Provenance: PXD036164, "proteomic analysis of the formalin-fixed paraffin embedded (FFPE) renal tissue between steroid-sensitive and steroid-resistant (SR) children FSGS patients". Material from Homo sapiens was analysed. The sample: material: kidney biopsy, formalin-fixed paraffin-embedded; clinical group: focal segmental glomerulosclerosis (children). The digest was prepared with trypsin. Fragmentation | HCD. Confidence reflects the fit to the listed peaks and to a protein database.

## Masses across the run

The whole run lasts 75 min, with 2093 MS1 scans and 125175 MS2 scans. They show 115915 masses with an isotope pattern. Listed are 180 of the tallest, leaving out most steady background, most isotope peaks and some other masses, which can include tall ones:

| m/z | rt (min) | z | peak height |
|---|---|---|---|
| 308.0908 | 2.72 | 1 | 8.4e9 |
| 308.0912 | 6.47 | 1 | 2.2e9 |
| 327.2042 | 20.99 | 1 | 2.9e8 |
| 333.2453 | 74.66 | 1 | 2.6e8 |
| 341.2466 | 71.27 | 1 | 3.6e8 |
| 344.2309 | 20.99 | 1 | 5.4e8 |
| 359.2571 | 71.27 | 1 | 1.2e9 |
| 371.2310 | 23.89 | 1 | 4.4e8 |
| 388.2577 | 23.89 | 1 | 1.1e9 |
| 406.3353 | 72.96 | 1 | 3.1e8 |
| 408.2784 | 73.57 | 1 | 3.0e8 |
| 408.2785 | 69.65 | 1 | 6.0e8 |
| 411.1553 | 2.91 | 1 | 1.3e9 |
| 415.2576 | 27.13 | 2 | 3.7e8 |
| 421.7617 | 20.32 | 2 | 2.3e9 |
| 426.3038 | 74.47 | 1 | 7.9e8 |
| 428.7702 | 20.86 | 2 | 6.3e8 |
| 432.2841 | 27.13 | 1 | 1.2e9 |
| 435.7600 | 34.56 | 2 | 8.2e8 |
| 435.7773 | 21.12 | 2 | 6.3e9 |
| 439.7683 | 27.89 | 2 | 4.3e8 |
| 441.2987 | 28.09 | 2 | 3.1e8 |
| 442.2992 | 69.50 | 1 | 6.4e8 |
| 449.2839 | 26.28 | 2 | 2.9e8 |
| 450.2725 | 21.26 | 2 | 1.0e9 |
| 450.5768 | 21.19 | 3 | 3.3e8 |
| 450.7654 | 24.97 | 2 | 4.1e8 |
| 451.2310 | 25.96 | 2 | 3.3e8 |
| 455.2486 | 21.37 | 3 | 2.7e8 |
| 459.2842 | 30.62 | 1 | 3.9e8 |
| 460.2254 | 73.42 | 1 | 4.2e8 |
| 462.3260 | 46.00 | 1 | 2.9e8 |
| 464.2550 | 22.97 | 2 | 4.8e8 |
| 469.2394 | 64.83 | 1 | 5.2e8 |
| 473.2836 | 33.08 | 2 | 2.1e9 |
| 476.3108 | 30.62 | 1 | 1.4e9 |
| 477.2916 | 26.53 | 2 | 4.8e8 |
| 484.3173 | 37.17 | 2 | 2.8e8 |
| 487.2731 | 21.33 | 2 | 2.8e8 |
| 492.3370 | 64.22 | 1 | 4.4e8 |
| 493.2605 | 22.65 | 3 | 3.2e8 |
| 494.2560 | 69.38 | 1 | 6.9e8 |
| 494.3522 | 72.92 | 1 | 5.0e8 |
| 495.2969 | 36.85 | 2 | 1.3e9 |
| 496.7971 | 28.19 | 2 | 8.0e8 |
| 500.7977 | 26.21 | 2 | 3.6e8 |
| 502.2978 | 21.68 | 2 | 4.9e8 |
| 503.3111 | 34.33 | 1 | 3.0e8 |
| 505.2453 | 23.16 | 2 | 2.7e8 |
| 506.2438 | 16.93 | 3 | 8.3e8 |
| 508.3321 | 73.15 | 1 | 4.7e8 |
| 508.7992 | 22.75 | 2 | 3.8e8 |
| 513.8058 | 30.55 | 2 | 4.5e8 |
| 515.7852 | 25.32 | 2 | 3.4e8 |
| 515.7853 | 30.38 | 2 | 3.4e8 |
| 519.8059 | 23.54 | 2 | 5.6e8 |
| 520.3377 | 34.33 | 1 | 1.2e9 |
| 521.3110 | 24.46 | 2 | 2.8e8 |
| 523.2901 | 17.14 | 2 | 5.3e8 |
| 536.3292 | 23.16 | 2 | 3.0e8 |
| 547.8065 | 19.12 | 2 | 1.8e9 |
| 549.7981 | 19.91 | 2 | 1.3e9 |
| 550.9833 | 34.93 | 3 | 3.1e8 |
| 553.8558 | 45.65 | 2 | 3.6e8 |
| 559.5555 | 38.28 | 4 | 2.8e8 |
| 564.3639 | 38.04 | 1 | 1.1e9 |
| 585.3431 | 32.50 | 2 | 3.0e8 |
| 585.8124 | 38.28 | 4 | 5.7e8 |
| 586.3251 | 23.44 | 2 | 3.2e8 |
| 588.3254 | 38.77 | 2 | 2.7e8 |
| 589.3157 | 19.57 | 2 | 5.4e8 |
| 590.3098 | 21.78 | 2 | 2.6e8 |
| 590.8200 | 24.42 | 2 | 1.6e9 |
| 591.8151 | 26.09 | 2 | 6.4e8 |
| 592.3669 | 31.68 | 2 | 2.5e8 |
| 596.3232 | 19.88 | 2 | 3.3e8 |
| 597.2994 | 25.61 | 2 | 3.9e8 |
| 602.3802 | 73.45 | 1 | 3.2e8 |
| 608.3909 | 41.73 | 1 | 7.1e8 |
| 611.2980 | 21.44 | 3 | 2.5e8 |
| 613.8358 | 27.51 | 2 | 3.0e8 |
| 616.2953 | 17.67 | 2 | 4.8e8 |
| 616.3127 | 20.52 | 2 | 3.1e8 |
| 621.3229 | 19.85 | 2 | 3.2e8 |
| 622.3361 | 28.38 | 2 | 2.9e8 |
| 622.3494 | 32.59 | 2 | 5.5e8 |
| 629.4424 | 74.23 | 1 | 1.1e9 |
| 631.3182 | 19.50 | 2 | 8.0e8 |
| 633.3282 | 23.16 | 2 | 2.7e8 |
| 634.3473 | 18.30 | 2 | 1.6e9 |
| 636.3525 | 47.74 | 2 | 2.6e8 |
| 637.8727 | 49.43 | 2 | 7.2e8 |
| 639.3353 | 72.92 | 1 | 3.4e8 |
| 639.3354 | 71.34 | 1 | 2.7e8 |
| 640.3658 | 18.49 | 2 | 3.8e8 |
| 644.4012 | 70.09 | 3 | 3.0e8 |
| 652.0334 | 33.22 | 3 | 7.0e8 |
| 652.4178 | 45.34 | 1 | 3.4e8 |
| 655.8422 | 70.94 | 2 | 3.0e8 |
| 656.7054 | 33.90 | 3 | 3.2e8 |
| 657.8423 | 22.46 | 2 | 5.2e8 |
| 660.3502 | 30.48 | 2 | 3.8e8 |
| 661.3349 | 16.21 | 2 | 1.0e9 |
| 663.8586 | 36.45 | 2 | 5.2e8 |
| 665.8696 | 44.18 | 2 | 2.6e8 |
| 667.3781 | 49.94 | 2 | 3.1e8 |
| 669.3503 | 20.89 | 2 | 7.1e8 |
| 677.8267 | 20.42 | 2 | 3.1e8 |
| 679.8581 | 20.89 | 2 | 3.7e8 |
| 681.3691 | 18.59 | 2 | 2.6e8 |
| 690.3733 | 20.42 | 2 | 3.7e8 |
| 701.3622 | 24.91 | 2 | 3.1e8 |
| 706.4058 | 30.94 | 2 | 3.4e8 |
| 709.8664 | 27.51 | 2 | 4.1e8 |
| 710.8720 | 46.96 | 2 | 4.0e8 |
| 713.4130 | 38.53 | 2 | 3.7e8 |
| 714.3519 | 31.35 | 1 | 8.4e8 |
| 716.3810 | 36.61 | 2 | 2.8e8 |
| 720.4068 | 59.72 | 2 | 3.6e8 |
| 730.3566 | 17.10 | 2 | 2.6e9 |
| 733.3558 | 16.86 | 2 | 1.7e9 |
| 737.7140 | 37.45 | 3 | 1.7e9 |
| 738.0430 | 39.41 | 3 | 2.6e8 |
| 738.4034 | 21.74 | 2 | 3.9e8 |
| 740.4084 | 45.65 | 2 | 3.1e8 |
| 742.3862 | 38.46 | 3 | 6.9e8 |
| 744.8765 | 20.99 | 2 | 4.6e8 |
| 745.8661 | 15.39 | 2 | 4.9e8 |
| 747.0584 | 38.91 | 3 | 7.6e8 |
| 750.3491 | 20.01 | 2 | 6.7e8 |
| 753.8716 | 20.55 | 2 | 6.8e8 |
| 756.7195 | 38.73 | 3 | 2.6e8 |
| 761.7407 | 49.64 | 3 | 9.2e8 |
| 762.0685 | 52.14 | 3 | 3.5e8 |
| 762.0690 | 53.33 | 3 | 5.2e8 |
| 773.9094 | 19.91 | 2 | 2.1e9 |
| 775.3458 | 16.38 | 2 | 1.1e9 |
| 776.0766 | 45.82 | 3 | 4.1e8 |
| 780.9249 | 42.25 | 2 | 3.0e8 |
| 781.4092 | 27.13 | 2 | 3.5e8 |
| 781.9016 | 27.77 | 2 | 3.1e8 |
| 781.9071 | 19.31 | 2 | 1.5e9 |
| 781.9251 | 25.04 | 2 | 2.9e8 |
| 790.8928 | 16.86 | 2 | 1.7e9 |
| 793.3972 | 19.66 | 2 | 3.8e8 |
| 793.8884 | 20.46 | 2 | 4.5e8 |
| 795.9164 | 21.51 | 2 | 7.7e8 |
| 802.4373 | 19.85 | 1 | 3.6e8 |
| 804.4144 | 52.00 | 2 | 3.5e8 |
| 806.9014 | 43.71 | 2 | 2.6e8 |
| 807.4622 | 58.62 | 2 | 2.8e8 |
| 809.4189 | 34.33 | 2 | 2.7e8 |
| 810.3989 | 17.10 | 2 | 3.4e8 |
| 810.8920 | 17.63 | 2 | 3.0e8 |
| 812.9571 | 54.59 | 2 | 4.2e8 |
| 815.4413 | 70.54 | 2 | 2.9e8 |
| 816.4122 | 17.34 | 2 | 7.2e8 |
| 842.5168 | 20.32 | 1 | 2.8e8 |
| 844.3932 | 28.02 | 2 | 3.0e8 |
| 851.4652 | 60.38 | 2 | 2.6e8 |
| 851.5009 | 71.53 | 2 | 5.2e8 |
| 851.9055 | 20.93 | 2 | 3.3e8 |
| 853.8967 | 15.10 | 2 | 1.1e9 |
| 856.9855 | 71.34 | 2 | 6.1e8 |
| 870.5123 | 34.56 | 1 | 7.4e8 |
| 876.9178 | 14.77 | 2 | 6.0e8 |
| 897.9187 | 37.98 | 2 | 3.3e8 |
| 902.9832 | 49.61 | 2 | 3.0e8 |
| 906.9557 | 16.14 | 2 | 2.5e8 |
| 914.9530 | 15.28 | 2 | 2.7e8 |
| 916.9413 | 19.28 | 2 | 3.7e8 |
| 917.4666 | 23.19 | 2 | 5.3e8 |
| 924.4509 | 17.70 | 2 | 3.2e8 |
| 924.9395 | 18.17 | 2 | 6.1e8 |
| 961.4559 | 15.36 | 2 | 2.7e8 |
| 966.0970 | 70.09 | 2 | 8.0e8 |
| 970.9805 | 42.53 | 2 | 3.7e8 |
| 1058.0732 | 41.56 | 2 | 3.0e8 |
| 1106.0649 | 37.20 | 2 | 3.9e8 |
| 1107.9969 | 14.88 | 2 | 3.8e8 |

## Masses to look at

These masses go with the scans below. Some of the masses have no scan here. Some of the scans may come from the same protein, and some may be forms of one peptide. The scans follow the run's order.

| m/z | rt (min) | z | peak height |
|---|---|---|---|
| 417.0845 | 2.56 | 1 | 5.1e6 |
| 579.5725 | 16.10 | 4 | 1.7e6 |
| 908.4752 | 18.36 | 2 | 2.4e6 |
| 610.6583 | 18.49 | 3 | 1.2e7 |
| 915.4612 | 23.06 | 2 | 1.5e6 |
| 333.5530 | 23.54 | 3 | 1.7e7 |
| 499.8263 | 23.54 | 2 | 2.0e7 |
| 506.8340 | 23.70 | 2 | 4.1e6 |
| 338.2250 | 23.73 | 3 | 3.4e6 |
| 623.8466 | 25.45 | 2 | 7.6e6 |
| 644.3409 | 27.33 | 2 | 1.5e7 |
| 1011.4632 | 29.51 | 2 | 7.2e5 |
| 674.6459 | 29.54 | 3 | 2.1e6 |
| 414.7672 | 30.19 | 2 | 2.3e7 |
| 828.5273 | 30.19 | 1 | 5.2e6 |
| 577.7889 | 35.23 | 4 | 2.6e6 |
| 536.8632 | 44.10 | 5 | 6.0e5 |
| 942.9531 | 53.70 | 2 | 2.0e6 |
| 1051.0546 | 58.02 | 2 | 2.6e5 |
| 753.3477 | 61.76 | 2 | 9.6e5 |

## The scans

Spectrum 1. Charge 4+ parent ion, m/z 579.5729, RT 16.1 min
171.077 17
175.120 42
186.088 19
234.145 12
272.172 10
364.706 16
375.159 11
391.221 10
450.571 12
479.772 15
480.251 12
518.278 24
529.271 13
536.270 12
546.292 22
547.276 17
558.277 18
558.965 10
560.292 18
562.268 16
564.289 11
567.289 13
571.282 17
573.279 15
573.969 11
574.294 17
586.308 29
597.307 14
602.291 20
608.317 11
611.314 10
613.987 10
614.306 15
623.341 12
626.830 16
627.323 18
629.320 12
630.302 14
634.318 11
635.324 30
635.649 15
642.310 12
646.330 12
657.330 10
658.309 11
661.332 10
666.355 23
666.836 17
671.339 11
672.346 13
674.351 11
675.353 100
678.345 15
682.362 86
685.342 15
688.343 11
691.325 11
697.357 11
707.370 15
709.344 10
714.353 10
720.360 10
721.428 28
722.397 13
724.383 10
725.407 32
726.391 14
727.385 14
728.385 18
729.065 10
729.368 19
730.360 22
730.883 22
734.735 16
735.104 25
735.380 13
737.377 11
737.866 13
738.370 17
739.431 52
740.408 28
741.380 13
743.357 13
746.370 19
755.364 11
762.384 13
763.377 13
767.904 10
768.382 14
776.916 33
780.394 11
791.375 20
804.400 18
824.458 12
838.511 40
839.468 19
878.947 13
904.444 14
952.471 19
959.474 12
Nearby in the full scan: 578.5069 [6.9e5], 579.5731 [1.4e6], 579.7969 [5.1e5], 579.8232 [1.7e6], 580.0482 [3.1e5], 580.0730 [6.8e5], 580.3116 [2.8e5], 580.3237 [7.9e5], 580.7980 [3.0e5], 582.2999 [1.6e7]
Annotation: no assignments
Proposed peptide: no reliable match

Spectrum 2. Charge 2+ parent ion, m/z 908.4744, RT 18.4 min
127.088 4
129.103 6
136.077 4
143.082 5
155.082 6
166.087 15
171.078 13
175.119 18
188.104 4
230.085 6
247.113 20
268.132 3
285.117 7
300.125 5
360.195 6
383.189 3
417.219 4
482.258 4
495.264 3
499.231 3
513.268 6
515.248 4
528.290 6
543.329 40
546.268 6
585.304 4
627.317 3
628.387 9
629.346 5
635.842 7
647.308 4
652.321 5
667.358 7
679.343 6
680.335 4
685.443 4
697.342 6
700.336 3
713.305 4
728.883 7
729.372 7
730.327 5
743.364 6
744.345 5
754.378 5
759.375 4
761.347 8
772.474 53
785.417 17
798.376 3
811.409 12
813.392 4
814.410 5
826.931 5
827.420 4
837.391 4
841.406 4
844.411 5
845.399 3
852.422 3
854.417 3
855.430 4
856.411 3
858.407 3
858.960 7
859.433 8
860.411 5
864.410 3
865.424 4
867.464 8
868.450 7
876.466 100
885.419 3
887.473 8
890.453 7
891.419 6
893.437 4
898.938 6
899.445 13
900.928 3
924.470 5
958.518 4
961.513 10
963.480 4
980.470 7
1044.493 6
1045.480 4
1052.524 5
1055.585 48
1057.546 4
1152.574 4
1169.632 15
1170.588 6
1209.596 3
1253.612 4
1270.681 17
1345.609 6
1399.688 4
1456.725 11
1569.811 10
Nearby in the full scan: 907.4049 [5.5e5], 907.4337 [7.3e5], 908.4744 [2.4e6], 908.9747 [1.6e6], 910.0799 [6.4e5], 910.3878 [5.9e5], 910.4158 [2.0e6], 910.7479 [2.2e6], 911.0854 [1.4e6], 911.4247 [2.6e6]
Annotation: [(175.119, "y1"), (247.113, "b2"), (360.195, "b3"), (417.219, "b4"), (482.258, "b5-CH4SO"), (513.268, "PADSK(me) internal"), (528.290, "y10 2+"), (543.329, "y5"), (546.268, "b5"), (627.317, "y12-NH3 2+"), (635.842, "y12 2+"), (647.308, "b6"), (685.443, "y6"), (728.883, "y14 2+"), (761.347, "b7"), (772.474, "y7"), (785.417, "y15 2+"), (858.407, "b8"), (876.466, "precursor-CH4SO 2+"), (899.445, "precursor-H2O 2+"), (958.518, "y9"), (980.470, "b10-CH4SO"), (1055.585, "y10"), (1169.632, "y11"), (1270.681, "y12"), (1456.725, "y14"), (1569.811, "y15")]
Proposed peptide: VM(ox)LGETNPADSK(me)PGTIR
Probability: 0.90

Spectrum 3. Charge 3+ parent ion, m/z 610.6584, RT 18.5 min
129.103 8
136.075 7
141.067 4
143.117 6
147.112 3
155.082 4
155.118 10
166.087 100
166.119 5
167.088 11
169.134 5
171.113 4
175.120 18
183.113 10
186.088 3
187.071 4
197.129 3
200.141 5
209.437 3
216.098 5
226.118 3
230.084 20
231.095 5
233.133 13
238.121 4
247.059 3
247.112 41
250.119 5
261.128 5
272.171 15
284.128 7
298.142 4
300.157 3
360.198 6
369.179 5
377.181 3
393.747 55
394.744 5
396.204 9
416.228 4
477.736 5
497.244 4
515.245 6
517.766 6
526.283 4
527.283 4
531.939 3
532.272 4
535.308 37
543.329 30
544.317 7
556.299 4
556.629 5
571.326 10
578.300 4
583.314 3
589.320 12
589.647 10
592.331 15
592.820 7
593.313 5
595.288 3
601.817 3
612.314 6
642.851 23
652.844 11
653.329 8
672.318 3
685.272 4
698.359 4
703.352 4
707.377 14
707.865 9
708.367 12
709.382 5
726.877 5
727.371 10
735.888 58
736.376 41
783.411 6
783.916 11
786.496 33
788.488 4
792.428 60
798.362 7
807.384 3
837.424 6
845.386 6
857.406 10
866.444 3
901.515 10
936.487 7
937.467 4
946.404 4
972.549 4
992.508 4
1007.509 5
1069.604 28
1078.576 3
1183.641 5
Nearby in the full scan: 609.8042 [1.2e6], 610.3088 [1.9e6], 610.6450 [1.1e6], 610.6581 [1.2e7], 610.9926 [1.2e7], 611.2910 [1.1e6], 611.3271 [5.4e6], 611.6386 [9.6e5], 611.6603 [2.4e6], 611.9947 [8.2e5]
Against scan 2, this peptide measures about 14.02 Da heavier. The peaks in common include that scan's b2, b3, y1 and y5. Moved by the same mass, divided by the ion's charge: scan 2's y7 to 786.496, y9 to 972.549, y10 to 1069.604, y10 2+ to 535.308, y11 to 1183.641.
Annotation: [(143.117, "LG-CO internal"), (155.082, "PG internal"), (171.113, "LG internal"), (175.120, "y1"), (183.113, "b2-CH4SO"), (187.071, "GE internal"), (216.098, "TN internal"), (233.133, "M(ox)L-CO internal"), (247.112, "b2"), (261.128, "M(ox)L internal"), (272.171, "y5 2+"), (284.128, "PAD internal"), (300.157, "LGE internal"), (360.198, "b3"), (393.747, "y7 2+"), (527.283, "PADSK(me2) internal"), (535.308, "y10 2+"), (543.329, "y5"), (583.314, "y11-H2O 2+"), (589.320, "precursor-CH4SO 3+"), (592.331, "y11 2+"), (642.851, "y12 2+"), (698.359, "y13-H2O 2+"), (707.377, "y13 2+"), (726.877, "y14-H2O 2+"), (727.371, "y14-NH3 2+"), (735.888, "y14 2+"), (783.411, "y15-H2O 2+"), (783.916, "y15-NH3 2+"), (786.496, "y7"), (792.428, "y15 2+"), (901.515, "y8"), (972.549, "y9"), (1069.604, "y10"), (1183.641, "y11")]
Proposed peptide: VM(ox)LGETNPADSK(me2)PGTIR
Probability: 0.90

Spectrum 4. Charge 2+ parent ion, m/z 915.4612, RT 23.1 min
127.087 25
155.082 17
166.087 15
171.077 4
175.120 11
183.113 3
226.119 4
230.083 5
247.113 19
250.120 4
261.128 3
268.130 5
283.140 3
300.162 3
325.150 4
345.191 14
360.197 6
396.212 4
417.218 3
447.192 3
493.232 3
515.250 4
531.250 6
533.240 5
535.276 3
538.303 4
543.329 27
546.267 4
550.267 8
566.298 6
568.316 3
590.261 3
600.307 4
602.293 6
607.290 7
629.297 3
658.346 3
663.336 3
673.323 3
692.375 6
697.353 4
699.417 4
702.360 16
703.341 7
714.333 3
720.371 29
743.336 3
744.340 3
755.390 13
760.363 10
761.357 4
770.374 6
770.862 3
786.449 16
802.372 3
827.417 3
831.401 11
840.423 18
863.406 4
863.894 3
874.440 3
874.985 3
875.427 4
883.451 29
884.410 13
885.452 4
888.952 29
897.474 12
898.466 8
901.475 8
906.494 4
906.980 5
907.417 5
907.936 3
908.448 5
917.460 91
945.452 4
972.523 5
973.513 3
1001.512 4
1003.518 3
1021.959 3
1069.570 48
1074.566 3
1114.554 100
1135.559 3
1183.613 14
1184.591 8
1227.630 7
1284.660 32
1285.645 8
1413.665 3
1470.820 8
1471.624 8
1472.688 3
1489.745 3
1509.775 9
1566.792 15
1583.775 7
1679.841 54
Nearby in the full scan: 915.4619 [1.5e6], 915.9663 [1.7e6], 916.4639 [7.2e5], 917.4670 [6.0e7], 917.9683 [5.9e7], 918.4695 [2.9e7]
The same neutral mass as scan 3, in a different charge state, but 5 min later. A modification may sit on another residue here, which would move the fragments between the two sites. Shared peaks include that scan's b2, b3, y1 and y5.
Annotation: [(175.120, "y1"), (183.113, "b2-CH4SO"), (247.113, "b2"), (283.140, "NPA internal"), (360.197, "b3"), (417.218, "b4"), (447.192, "M(ox)LGE internal"), (543.329, "y5"), (546.267, "b5"), (629.297, "b6-H2O"), (697.353, "b7-CH4SO"), (699.417, "y6"), (743.336, "b7-H2O"), (761.357, "b7"), (786.449, "y7"), (901.475, "y8"), (972.523, "y9"), (1069.570, "y10"), (1183.613, "y11"), (1284.660, "y12"), (1566.792, "y15-NH3")]
Proposed peptide: VM(ox)LGETNPADSK(fo)PGTIR
Probability: 0.90

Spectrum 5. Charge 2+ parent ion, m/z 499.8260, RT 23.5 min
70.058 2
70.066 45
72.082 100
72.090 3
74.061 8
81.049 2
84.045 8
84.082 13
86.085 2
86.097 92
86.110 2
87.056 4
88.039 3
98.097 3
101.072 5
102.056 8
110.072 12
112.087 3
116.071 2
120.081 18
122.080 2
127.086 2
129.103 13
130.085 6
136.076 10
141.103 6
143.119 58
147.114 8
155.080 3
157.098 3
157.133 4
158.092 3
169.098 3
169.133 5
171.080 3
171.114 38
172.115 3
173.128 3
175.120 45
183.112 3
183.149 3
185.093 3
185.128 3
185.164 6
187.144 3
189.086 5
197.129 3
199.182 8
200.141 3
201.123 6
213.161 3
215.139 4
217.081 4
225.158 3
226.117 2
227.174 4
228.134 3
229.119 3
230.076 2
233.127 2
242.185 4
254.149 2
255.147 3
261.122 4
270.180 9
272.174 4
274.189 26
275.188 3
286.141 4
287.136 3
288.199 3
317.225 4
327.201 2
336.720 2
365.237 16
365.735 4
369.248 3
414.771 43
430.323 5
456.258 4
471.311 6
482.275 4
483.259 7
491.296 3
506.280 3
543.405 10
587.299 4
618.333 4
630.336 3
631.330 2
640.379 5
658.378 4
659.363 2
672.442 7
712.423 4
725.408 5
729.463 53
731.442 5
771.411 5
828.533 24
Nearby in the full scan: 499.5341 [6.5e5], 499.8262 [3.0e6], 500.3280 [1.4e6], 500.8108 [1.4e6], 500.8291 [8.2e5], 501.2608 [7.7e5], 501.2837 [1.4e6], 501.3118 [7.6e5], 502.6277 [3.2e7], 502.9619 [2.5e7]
Annotation: [(72.082, "immonium V"), (84.045, "immonium E-H2O"), (86.097, "immonium L/I"), (102.056, "immonium E"), (112.087, "immonium R-NH3"), (129.103, "VG-CO internal"), (143.119, "a2"), (157.098, "VG internal"), (158.092, "y1-NH3"), (171.114, "b2"), (175.120, "y1"), (185.164, "LV-CO internal"), (199.182, "II-CO internal"), (213.161, "LV internal"), (227.174, "II internal"), (242.185, "a3"), (270.180, "b3"), (286.141, "VGE internal"), (317.225, "y2"), (327.201, "b4"), (336.720, "y5 2+"), (365.237, "y6 2+"), (414.771, "y7 2+"), (471.311, "y8 2+"), (543.405, "y4"), (672.442, "y5"), (712.423, "y6-NH3"), (729.463, "y6"), (828.533, "y7")]
Proposed peptide: GLVGEIIK(me)R
Probability: 0.90

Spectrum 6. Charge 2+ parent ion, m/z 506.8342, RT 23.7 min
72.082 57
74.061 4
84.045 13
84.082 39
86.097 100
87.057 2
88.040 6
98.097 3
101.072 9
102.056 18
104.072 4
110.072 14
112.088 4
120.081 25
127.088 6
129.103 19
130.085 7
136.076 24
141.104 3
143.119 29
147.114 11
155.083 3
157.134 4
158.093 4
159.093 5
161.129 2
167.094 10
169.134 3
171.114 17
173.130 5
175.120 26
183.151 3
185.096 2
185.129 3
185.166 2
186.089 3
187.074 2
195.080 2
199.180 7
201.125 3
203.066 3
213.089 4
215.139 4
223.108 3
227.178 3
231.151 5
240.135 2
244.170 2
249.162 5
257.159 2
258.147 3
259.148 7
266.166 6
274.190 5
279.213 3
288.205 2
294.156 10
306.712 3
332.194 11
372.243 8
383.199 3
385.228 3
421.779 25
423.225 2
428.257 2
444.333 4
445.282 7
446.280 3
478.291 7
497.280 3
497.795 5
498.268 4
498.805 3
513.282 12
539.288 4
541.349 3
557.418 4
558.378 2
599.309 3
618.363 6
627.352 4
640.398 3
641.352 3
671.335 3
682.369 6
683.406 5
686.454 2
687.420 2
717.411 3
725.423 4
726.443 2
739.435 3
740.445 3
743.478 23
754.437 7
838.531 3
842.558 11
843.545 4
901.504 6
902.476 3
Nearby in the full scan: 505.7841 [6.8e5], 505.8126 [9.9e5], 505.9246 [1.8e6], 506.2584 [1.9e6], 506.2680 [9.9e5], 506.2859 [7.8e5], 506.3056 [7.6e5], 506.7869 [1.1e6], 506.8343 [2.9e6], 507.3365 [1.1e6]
Relative to scan 5, this peptide measures about 14.02 Da heavier. Recurring here: that scan's b2 and y1. Moved by the same mass, divided by the ion's charge: scan 5's y4 to 557.418, y5 to 686.454, y6 to 743.478, y6 2+ to 372.243, y7 to 842.558.
Annotation: [(72.082, "immonium V"), (84.045, "immonium E-H2O"), (86.097, "immonium L/I"), (102.056, "immonium E"), (112.088, "immonium R-NH3"), (143.119, "a2"), (158.093, "y1-NH3"), (171.114, "b2"), (175.120, "y1"), (187.074, "GE internal"), (199.180, "II-CO internal"), (227.178, "II internal"), (279.213, "y4 2+"), (372.243, "y6 2+"), (421.779, "y7 2+"), (444.333, "y3"), (557.418, "y4"), (686.454, "y5"), (726.443, "y6-NH3"), (743.478, "y6"), (838.531, "b8"), (842.558, "y7")]
Proposed peptide: GLVGEIIK(me2)R
Probability: 0.85
Runners-up: something else, probability 0.15

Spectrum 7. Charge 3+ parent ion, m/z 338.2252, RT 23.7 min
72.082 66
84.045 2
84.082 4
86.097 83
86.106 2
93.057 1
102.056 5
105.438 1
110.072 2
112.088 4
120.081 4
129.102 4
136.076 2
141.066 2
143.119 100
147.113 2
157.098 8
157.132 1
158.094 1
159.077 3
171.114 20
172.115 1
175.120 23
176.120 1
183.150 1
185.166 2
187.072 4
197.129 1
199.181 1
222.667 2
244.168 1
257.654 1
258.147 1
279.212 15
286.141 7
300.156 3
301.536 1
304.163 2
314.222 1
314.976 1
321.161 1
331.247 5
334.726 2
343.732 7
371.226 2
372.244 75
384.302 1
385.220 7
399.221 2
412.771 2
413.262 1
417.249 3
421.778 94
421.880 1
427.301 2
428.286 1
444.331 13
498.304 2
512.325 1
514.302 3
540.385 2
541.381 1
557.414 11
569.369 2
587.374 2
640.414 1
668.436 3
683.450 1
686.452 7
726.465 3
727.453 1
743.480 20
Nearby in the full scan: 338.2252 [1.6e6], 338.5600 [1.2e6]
The same neutral mass as scan 6, in a different charge state and at about the same time. The peaks in common include that scan's y1, y3, y4, y4 2+, y5, y6, y6 2+ and y7 2+.
Annotation: [(72.082, "immonium V"), (84.045, "immonium E-H2O"), (86.097, "immonium L/I"), (102.056, "immonium E"), (112.088, "immonium R-NH3"), (129.102, "VG-CO internal"), (143.119, "a2"), (157.098, "VG internal"), (158.094, "y1-NH3"), (159.077, "GE-CO internal"), (171.114, "b2"), (172.115, "b2 isotope"), (175.120, "y1"), (187.072, "GE internal"), (222.667, "y3 2+"), (279.212, "y4 2+"), (286.141, "VGE internal"), (300.156, "GEI internal"), (314.222, "y2-NH3"), (331.247, "y2"), (334.726, "y5-H2O 2+"), (343.732, "y5 2+"), (372.244, "y6 2+"), (412.771, "y7-H2O 2+"), (413.262, "y7-NH3 2+"), (421.778, "y7 2+"), (427.301, "y3-NH3"), (444.331, "y3"), (540.385, "y4-NH3"), (557.414, "y4"), (686.452, "y5"), (743.480, "y6")]
Proposed peptide: GLVGEIIK(me2)R
Probability: 0.90

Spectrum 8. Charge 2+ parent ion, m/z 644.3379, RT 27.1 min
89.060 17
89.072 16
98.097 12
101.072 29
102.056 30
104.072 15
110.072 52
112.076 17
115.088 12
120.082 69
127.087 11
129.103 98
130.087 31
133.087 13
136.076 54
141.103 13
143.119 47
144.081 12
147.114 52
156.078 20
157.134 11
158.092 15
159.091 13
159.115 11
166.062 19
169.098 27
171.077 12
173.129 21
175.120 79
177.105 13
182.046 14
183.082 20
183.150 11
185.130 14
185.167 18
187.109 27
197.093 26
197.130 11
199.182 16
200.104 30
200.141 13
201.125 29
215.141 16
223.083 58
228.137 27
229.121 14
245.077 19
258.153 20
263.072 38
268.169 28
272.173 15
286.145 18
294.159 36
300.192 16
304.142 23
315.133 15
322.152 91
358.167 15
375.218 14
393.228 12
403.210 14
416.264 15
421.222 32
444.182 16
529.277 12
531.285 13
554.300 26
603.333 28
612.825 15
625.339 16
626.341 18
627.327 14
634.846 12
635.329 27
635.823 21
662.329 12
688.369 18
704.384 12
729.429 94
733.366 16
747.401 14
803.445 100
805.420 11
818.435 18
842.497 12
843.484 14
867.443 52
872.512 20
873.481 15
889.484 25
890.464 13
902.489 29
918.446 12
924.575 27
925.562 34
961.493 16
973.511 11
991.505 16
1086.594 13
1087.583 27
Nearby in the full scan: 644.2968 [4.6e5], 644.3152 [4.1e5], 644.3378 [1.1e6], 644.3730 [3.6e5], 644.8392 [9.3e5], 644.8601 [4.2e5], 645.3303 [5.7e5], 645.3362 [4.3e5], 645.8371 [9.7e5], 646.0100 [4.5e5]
Annotation: [(110.072, "immonium H"), (136.076, "immonium Y"), (158.092, "y1-NH3"), (166.062, "b1"), (175.120, "y1"), (223.083, "b2"), (294.159, "a3"), (304.142, "b3-H2O"), (322.152, "b3"), (393.228, "a4"), (403.210, "b4-H2O"), (421.222, "b4"), (635.329, "precursor-H2O 2+"), (635.823, "precursor-NH3 2+"), (867.443, "y7")]
Proposed peptide: (fo)-HGVVP(ox)LATYMR
Probability: 0.85
Runners-up: something else, probability 0.15

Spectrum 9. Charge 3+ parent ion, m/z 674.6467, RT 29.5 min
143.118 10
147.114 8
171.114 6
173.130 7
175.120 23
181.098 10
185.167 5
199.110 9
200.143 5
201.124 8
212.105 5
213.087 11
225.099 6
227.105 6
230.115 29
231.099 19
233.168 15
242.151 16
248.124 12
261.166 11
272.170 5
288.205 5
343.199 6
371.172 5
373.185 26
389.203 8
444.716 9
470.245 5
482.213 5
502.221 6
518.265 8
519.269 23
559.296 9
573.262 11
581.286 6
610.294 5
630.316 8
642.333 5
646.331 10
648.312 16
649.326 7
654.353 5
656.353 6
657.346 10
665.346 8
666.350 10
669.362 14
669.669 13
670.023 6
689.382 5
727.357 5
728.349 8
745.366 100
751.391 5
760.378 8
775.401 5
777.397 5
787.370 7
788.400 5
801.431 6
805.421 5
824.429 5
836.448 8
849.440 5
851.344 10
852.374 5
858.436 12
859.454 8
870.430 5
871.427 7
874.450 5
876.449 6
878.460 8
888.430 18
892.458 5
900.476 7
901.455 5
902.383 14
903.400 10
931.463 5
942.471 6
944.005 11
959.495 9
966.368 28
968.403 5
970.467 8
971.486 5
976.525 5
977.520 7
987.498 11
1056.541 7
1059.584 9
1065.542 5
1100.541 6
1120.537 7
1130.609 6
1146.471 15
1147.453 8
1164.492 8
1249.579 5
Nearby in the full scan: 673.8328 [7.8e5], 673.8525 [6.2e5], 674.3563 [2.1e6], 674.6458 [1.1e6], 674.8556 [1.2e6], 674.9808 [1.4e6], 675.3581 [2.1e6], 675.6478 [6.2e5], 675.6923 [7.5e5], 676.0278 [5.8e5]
Annotation: [(175.120, "y1"), (373.185, "y6 2+"), (519.269, "y4"), (648.312, "y5"), (727.357, "y6-H2O"), (728.349, "y6-NH3"), (745.366, "y6"), (851.344, "b7"), (858.436, "y7"), (942.471, "y8-NH3"), (959.495, "y8"), (966.368, "b8"), (1056.541, "y9"), (1146.471, "b10-H2O"), (1147.453, "b10-NH3")]
Proposed peptide: DRGPM(ox)YDDPTLPEGWTR
Probability: 0.99

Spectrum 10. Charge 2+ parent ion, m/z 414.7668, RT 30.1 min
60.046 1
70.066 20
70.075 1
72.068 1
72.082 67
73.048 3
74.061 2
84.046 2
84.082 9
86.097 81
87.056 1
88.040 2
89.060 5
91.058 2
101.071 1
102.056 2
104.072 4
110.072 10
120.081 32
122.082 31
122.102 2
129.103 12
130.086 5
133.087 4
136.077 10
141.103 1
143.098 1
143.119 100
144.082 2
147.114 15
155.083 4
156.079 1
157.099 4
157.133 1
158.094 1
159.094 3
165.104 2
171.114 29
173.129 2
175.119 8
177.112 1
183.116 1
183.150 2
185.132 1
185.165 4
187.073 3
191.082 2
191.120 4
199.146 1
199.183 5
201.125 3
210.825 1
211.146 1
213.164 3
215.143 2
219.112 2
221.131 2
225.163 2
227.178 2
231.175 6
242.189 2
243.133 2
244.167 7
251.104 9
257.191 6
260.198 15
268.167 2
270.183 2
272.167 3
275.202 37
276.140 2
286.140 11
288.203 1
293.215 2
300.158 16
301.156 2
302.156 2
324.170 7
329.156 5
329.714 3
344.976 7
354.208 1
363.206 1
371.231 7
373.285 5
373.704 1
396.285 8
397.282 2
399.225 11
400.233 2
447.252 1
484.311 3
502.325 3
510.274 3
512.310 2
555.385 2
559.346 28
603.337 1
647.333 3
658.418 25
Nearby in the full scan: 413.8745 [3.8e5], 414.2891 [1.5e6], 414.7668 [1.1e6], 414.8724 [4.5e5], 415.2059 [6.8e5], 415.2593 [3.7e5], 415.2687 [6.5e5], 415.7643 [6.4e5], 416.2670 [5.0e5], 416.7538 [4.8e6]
Against scan 5, the neutral mass is about 170.12 Da lighter. Recurring here: scan 5's b2 and b3. Moved by the same mass, divided by the ion's charge: that scan's y4 to 373.285 (y3 here), y5 to 502.325 (y4 here), y6 to 559.346 (y5 here), y7 to 658.418 (y6 here), y7 2+ to 329.714 (y6 2+ here).
Annotation: [(72.082, "immonium V"), (84.046, "immonium E-H2O"), (84.082, "immonium K-NH3"), (86.097, "immonium L/I"), (102.056, "immonium E"), (129.103, "y1-H2O"), (130.086, "y1-NH3"), (143.119, "a2"), (147.114, "y1"), (157.099, "VG internal"), (171.114, "b2"), (187.073, "GE internal"), (199.183, "II-CO internal"), (227.178, "II internal"), (242.189, "a3"), (243.133, "EI internal"), (260.198, "y2"), (270.183, "b3"), (286.140, "VGE internal"), (300.158, "GEI internal"), (329.714, "y6 2+"), (373.285, "y3"), (399.225, "LVGE internal"), (484.311, "y4-H2O"), (502.325, "y4"), (559.346, "y5"), (658.418, "y6")]
Proposed peptide: GLVGEIIK
Probability: 0.99

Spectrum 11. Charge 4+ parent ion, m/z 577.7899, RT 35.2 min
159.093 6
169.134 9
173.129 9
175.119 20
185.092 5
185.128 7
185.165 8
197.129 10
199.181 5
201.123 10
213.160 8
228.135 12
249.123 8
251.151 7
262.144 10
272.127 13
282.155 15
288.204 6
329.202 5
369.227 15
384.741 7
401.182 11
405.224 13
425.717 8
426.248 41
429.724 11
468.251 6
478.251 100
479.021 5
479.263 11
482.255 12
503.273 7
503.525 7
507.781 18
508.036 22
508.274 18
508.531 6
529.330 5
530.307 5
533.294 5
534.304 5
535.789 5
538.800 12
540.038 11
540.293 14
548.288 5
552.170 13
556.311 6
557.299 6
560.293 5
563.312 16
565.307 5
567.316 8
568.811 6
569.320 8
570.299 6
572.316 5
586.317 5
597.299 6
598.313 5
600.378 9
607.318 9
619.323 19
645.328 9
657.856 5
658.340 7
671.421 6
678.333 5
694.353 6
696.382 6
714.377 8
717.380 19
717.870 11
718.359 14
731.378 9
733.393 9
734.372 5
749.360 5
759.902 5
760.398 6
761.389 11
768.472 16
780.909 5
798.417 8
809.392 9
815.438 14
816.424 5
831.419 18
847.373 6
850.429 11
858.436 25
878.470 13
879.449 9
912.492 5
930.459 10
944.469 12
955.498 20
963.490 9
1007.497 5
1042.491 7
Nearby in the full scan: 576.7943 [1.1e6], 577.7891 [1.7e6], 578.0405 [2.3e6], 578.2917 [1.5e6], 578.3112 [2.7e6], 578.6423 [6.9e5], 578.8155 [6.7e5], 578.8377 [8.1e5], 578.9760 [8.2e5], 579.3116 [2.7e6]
Annotation: [(175.119, "y1"), (282.155, "y5 2+"), (369.227, "y3"), (405.224, "y11 3+"), (425.717, "y8 2+"), (426.248, "y4"), (479.021, "y17 4+"), (482.255, "y9 2+"), (538.800, "y10 2+"), (540.038, "y19 4+"), (540.293, "y19 4+ isotope"), (552.170, "b4"), (563.312, "y5"), (586.317, "y16 3+"), (598.313, "y11-H2O 2+"), (607.318, "y11 2+"), (657.856, "y12 2+"), (678.333, "y6"), (731.378, "y13 2+"), (749.360, "y7"), (780.909, "y14 2+"), (847.373, "b7"), (850.429, "y8"), (963.490, "y9")]
Proposed peptide: C(triox)EDRPVVFTHLLTADHGPPR
Probability: 0.85
Runners-up: something else, probability 0.15

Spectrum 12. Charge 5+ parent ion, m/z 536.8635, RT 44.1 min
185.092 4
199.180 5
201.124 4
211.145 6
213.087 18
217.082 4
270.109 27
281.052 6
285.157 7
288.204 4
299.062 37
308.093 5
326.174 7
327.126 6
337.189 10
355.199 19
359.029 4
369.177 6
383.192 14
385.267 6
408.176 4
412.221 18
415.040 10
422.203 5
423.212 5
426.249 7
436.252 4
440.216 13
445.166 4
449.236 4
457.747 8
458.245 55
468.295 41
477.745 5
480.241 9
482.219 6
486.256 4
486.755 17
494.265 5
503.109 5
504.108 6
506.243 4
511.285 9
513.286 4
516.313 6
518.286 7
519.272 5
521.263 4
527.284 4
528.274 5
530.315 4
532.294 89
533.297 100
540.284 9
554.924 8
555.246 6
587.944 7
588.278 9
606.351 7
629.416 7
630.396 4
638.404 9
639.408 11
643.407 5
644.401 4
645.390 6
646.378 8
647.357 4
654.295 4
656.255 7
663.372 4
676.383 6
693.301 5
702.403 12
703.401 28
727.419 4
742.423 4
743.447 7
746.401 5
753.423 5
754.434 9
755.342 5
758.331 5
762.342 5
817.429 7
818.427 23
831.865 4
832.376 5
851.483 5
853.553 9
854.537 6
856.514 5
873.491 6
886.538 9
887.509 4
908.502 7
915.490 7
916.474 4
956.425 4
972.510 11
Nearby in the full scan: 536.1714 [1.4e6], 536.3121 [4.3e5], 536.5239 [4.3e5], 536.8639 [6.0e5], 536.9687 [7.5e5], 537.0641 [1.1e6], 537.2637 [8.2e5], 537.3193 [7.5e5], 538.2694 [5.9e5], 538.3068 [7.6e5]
Annotation: [(482.219, "y13 3+"), (554.924, "y15 3+"), (587.944, "y16 3+"), (588.278, "y16 3+ isotope"), (654.295, "y12 2+"), (693.301, "b6"), (762.342, "y7"), (956.425, "y9")]
Proposed peptide: M(ox)LM(ox)GLDLLVFAHDHVGHGQSEGER
Probability: 0.60
Runners-up: something else, probability 0.40

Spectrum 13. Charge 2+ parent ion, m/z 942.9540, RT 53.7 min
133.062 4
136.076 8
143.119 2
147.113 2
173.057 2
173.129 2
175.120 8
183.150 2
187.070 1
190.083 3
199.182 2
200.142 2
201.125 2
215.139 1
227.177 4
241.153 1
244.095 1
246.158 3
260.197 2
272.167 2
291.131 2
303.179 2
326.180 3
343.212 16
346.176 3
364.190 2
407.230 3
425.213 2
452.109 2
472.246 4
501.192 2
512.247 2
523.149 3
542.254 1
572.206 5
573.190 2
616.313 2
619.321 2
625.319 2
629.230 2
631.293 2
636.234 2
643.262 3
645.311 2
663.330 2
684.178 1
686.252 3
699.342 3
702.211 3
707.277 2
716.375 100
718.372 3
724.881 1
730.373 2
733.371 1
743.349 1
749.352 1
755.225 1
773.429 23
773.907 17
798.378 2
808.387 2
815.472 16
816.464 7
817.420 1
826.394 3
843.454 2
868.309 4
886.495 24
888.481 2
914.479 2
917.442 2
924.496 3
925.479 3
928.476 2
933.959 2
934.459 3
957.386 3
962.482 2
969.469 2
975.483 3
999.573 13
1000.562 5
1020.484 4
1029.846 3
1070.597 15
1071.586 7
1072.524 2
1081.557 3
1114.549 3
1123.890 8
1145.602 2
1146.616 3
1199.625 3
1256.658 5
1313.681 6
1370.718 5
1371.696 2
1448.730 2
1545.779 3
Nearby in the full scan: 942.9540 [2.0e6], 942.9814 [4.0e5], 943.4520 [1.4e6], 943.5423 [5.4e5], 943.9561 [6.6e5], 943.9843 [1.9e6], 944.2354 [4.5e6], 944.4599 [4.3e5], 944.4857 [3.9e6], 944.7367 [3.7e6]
Annotation: [(136.076, "immonium Y"), (173.129, "a2"), (175.120, "y1"), (201.125, "b2"), (244.095, "GGE internal"), (246.158, "y2"), (326.180, "y3-NH3"), (343.212, "y3"), (346.176, "b3-H2O"), (364.190, "b3"), (472.246, "y4"), (572.206, "b5"), (619.321, "y5"), (629.230, "b6"), (686.252, "b7"), (699.342, "y6-NH3"), (716.375, "y6"), (868.309, "b9-H2O"), (886.495, "y8"), (933.959, "precursor-H2O 2+"), (934.459, "precursor-H2O 2+ isotope"), (999.573, "y9"), (1070.597, "y10"), (1199.625, "y11"), (1256.658, "y12"), (1313.681, "y13"), (1370.718, "y14")]
Proposed peptide: LSYC(triox)GGGEALAVPFEPAR
Probability: 0.90

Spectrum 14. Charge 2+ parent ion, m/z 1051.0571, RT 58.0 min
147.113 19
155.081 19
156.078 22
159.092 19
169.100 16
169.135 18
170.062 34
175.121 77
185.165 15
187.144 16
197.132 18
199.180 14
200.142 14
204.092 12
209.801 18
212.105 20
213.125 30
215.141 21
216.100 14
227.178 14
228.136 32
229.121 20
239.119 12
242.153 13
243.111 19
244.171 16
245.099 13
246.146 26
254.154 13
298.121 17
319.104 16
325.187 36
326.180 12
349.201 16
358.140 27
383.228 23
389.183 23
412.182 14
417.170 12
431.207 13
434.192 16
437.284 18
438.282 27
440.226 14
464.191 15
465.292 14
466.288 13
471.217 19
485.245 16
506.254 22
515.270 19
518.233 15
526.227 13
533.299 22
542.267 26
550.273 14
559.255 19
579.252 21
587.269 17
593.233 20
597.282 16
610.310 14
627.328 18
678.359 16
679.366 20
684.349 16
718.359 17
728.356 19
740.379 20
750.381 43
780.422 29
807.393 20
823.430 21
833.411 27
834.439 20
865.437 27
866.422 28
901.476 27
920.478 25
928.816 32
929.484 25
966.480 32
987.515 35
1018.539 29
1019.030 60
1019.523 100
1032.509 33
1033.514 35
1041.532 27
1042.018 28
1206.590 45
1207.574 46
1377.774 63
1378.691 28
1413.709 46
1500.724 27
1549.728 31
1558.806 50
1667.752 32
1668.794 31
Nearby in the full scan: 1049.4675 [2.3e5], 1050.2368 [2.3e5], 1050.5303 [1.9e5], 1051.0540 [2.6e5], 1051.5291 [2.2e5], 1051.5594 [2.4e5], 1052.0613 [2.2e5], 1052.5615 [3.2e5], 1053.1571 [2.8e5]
Annotation: no assignments
Proposed peptide: unidentified

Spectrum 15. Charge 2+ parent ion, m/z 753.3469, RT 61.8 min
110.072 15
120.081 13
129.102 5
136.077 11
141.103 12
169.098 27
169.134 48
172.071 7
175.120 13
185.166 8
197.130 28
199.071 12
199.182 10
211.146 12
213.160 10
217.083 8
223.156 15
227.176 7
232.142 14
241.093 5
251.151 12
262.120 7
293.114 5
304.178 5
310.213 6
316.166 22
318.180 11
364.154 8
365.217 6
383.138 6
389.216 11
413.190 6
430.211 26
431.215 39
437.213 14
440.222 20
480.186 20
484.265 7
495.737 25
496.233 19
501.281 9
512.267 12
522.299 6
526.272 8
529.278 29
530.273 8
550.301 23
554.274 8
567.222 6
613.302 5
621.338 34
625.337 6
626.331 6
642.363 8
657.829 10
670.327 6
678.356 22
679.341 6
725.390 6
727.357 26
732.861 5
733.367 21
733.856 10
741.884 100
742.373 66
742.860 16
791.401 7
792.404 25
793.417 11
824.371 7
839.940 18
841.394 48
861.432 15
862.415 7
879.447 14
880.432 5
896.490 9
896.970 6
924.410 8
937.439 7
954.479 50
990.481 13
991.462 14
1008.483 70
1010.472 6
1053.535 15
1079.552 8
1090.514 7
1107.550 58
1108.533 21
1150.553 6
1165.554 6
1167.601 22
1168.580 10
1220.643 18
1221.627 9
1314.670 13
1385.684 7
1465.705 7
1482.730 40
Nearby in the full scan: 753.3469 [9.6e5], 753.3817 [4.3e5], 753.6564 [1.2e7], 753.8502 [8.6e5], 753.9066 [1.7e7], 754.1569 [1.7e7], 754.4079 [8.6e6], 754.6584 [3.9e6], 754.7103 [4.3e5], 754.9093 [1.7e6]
Annotation: [(120.081, "immonium F"), (136.077, "immonium Y"), (175.120, "y1"), (232.142, "y2"), (293.114, "b2"), (364.154, "b3"), (383.138, "y3"), (480.186, "y4"), (567.222, "y5"), (924.410, "y8"), (1008.483, "b9-H2O")]
Proposed peptide: YEAAFPFLSPC(triox)GR
Probability: 0.40
Runners-up: something else, probability 0.60

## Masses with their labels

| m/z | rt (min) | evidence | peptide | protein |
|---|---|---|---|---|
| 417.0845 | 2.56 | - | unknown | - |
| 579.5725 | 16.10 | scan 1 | unknown | - |
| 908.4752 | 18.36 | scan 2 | VM(ox)LGETNPADSK(me)PGTIR | NME2 (or a close relative) |
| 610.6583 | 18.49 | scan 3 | VM(ox)LGETNPADSK(me2)PGTIR | NME2 (or a close relative) |
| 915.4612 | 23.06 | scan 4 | VM(ox)LGETNPADSK(fo)PGTIR | NME2 (or a close relative) |
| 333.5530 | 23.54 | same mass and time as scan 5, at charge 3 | GLVGEIIK(me)R | NME2 (or a close relative) |
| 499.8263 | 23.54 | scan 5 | GLVGEIIK(me)R | NME2 (or a close relative) |
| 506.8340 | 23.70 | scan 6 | GLVGEIIK(me2)R | NME2 (or a close relative) |
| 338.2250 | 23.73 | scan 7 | GLVGEIIK(me2)R | NME2 (or a close relative) |
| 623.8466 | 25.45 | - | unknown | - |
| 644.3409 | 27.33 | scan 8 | (fo)-HGVVP(ox)LATYMR | RPL21 |
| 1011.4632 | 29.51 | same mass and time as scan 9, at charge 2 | DRGPM(ox)YDDPTLPEGWTR | MECP2 |
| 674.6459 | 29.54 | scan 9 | DRGPM(ox)YDDPTLPEGWTR | MECP2 |
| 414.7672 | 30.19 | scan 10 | GLVGEIIK | NME2 (or a close relative) |
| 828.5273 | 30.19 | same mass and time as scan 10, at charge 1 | GLVGEIIK | NME2 (or a close relative) |
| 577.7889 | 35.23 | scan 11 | C(triox)EDRPVVFTHLLTADHGPPR | C8orf82 |
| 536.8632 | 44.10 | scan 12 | M(ox)LM(ox)GLDLLVFAHDHVGHGQSEGER (uncertain) | MGLL, if the peptide is right |
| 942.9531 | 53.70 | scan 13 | LSYC(triox)GGGEALAVPFEPAR | C8orf82 |
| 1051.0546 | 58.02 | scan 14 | unknown | - |
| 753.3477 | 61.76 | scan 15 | YEAAFPFLSPC(triox)GR (only a guess) | C8orf82, if the peptide is right |

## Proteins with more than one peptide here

- Scans 2, 3, 4, 5, 6, 7 and 10: 3 peptides of Isoform 3 of Nucleoside diphosphate kinase B (NME2, P22392-2). These scans cover residues 19-27 and 89-105 of its 267 residues. Each could also come from a close relative.
- Scans 11 and 13: 2 peptides of UPF0598 protein C8orf82 (C8orf82, Q6P1X6). These scans cover residues 107-144 of its 216 residues. Scan 15 may belong here too.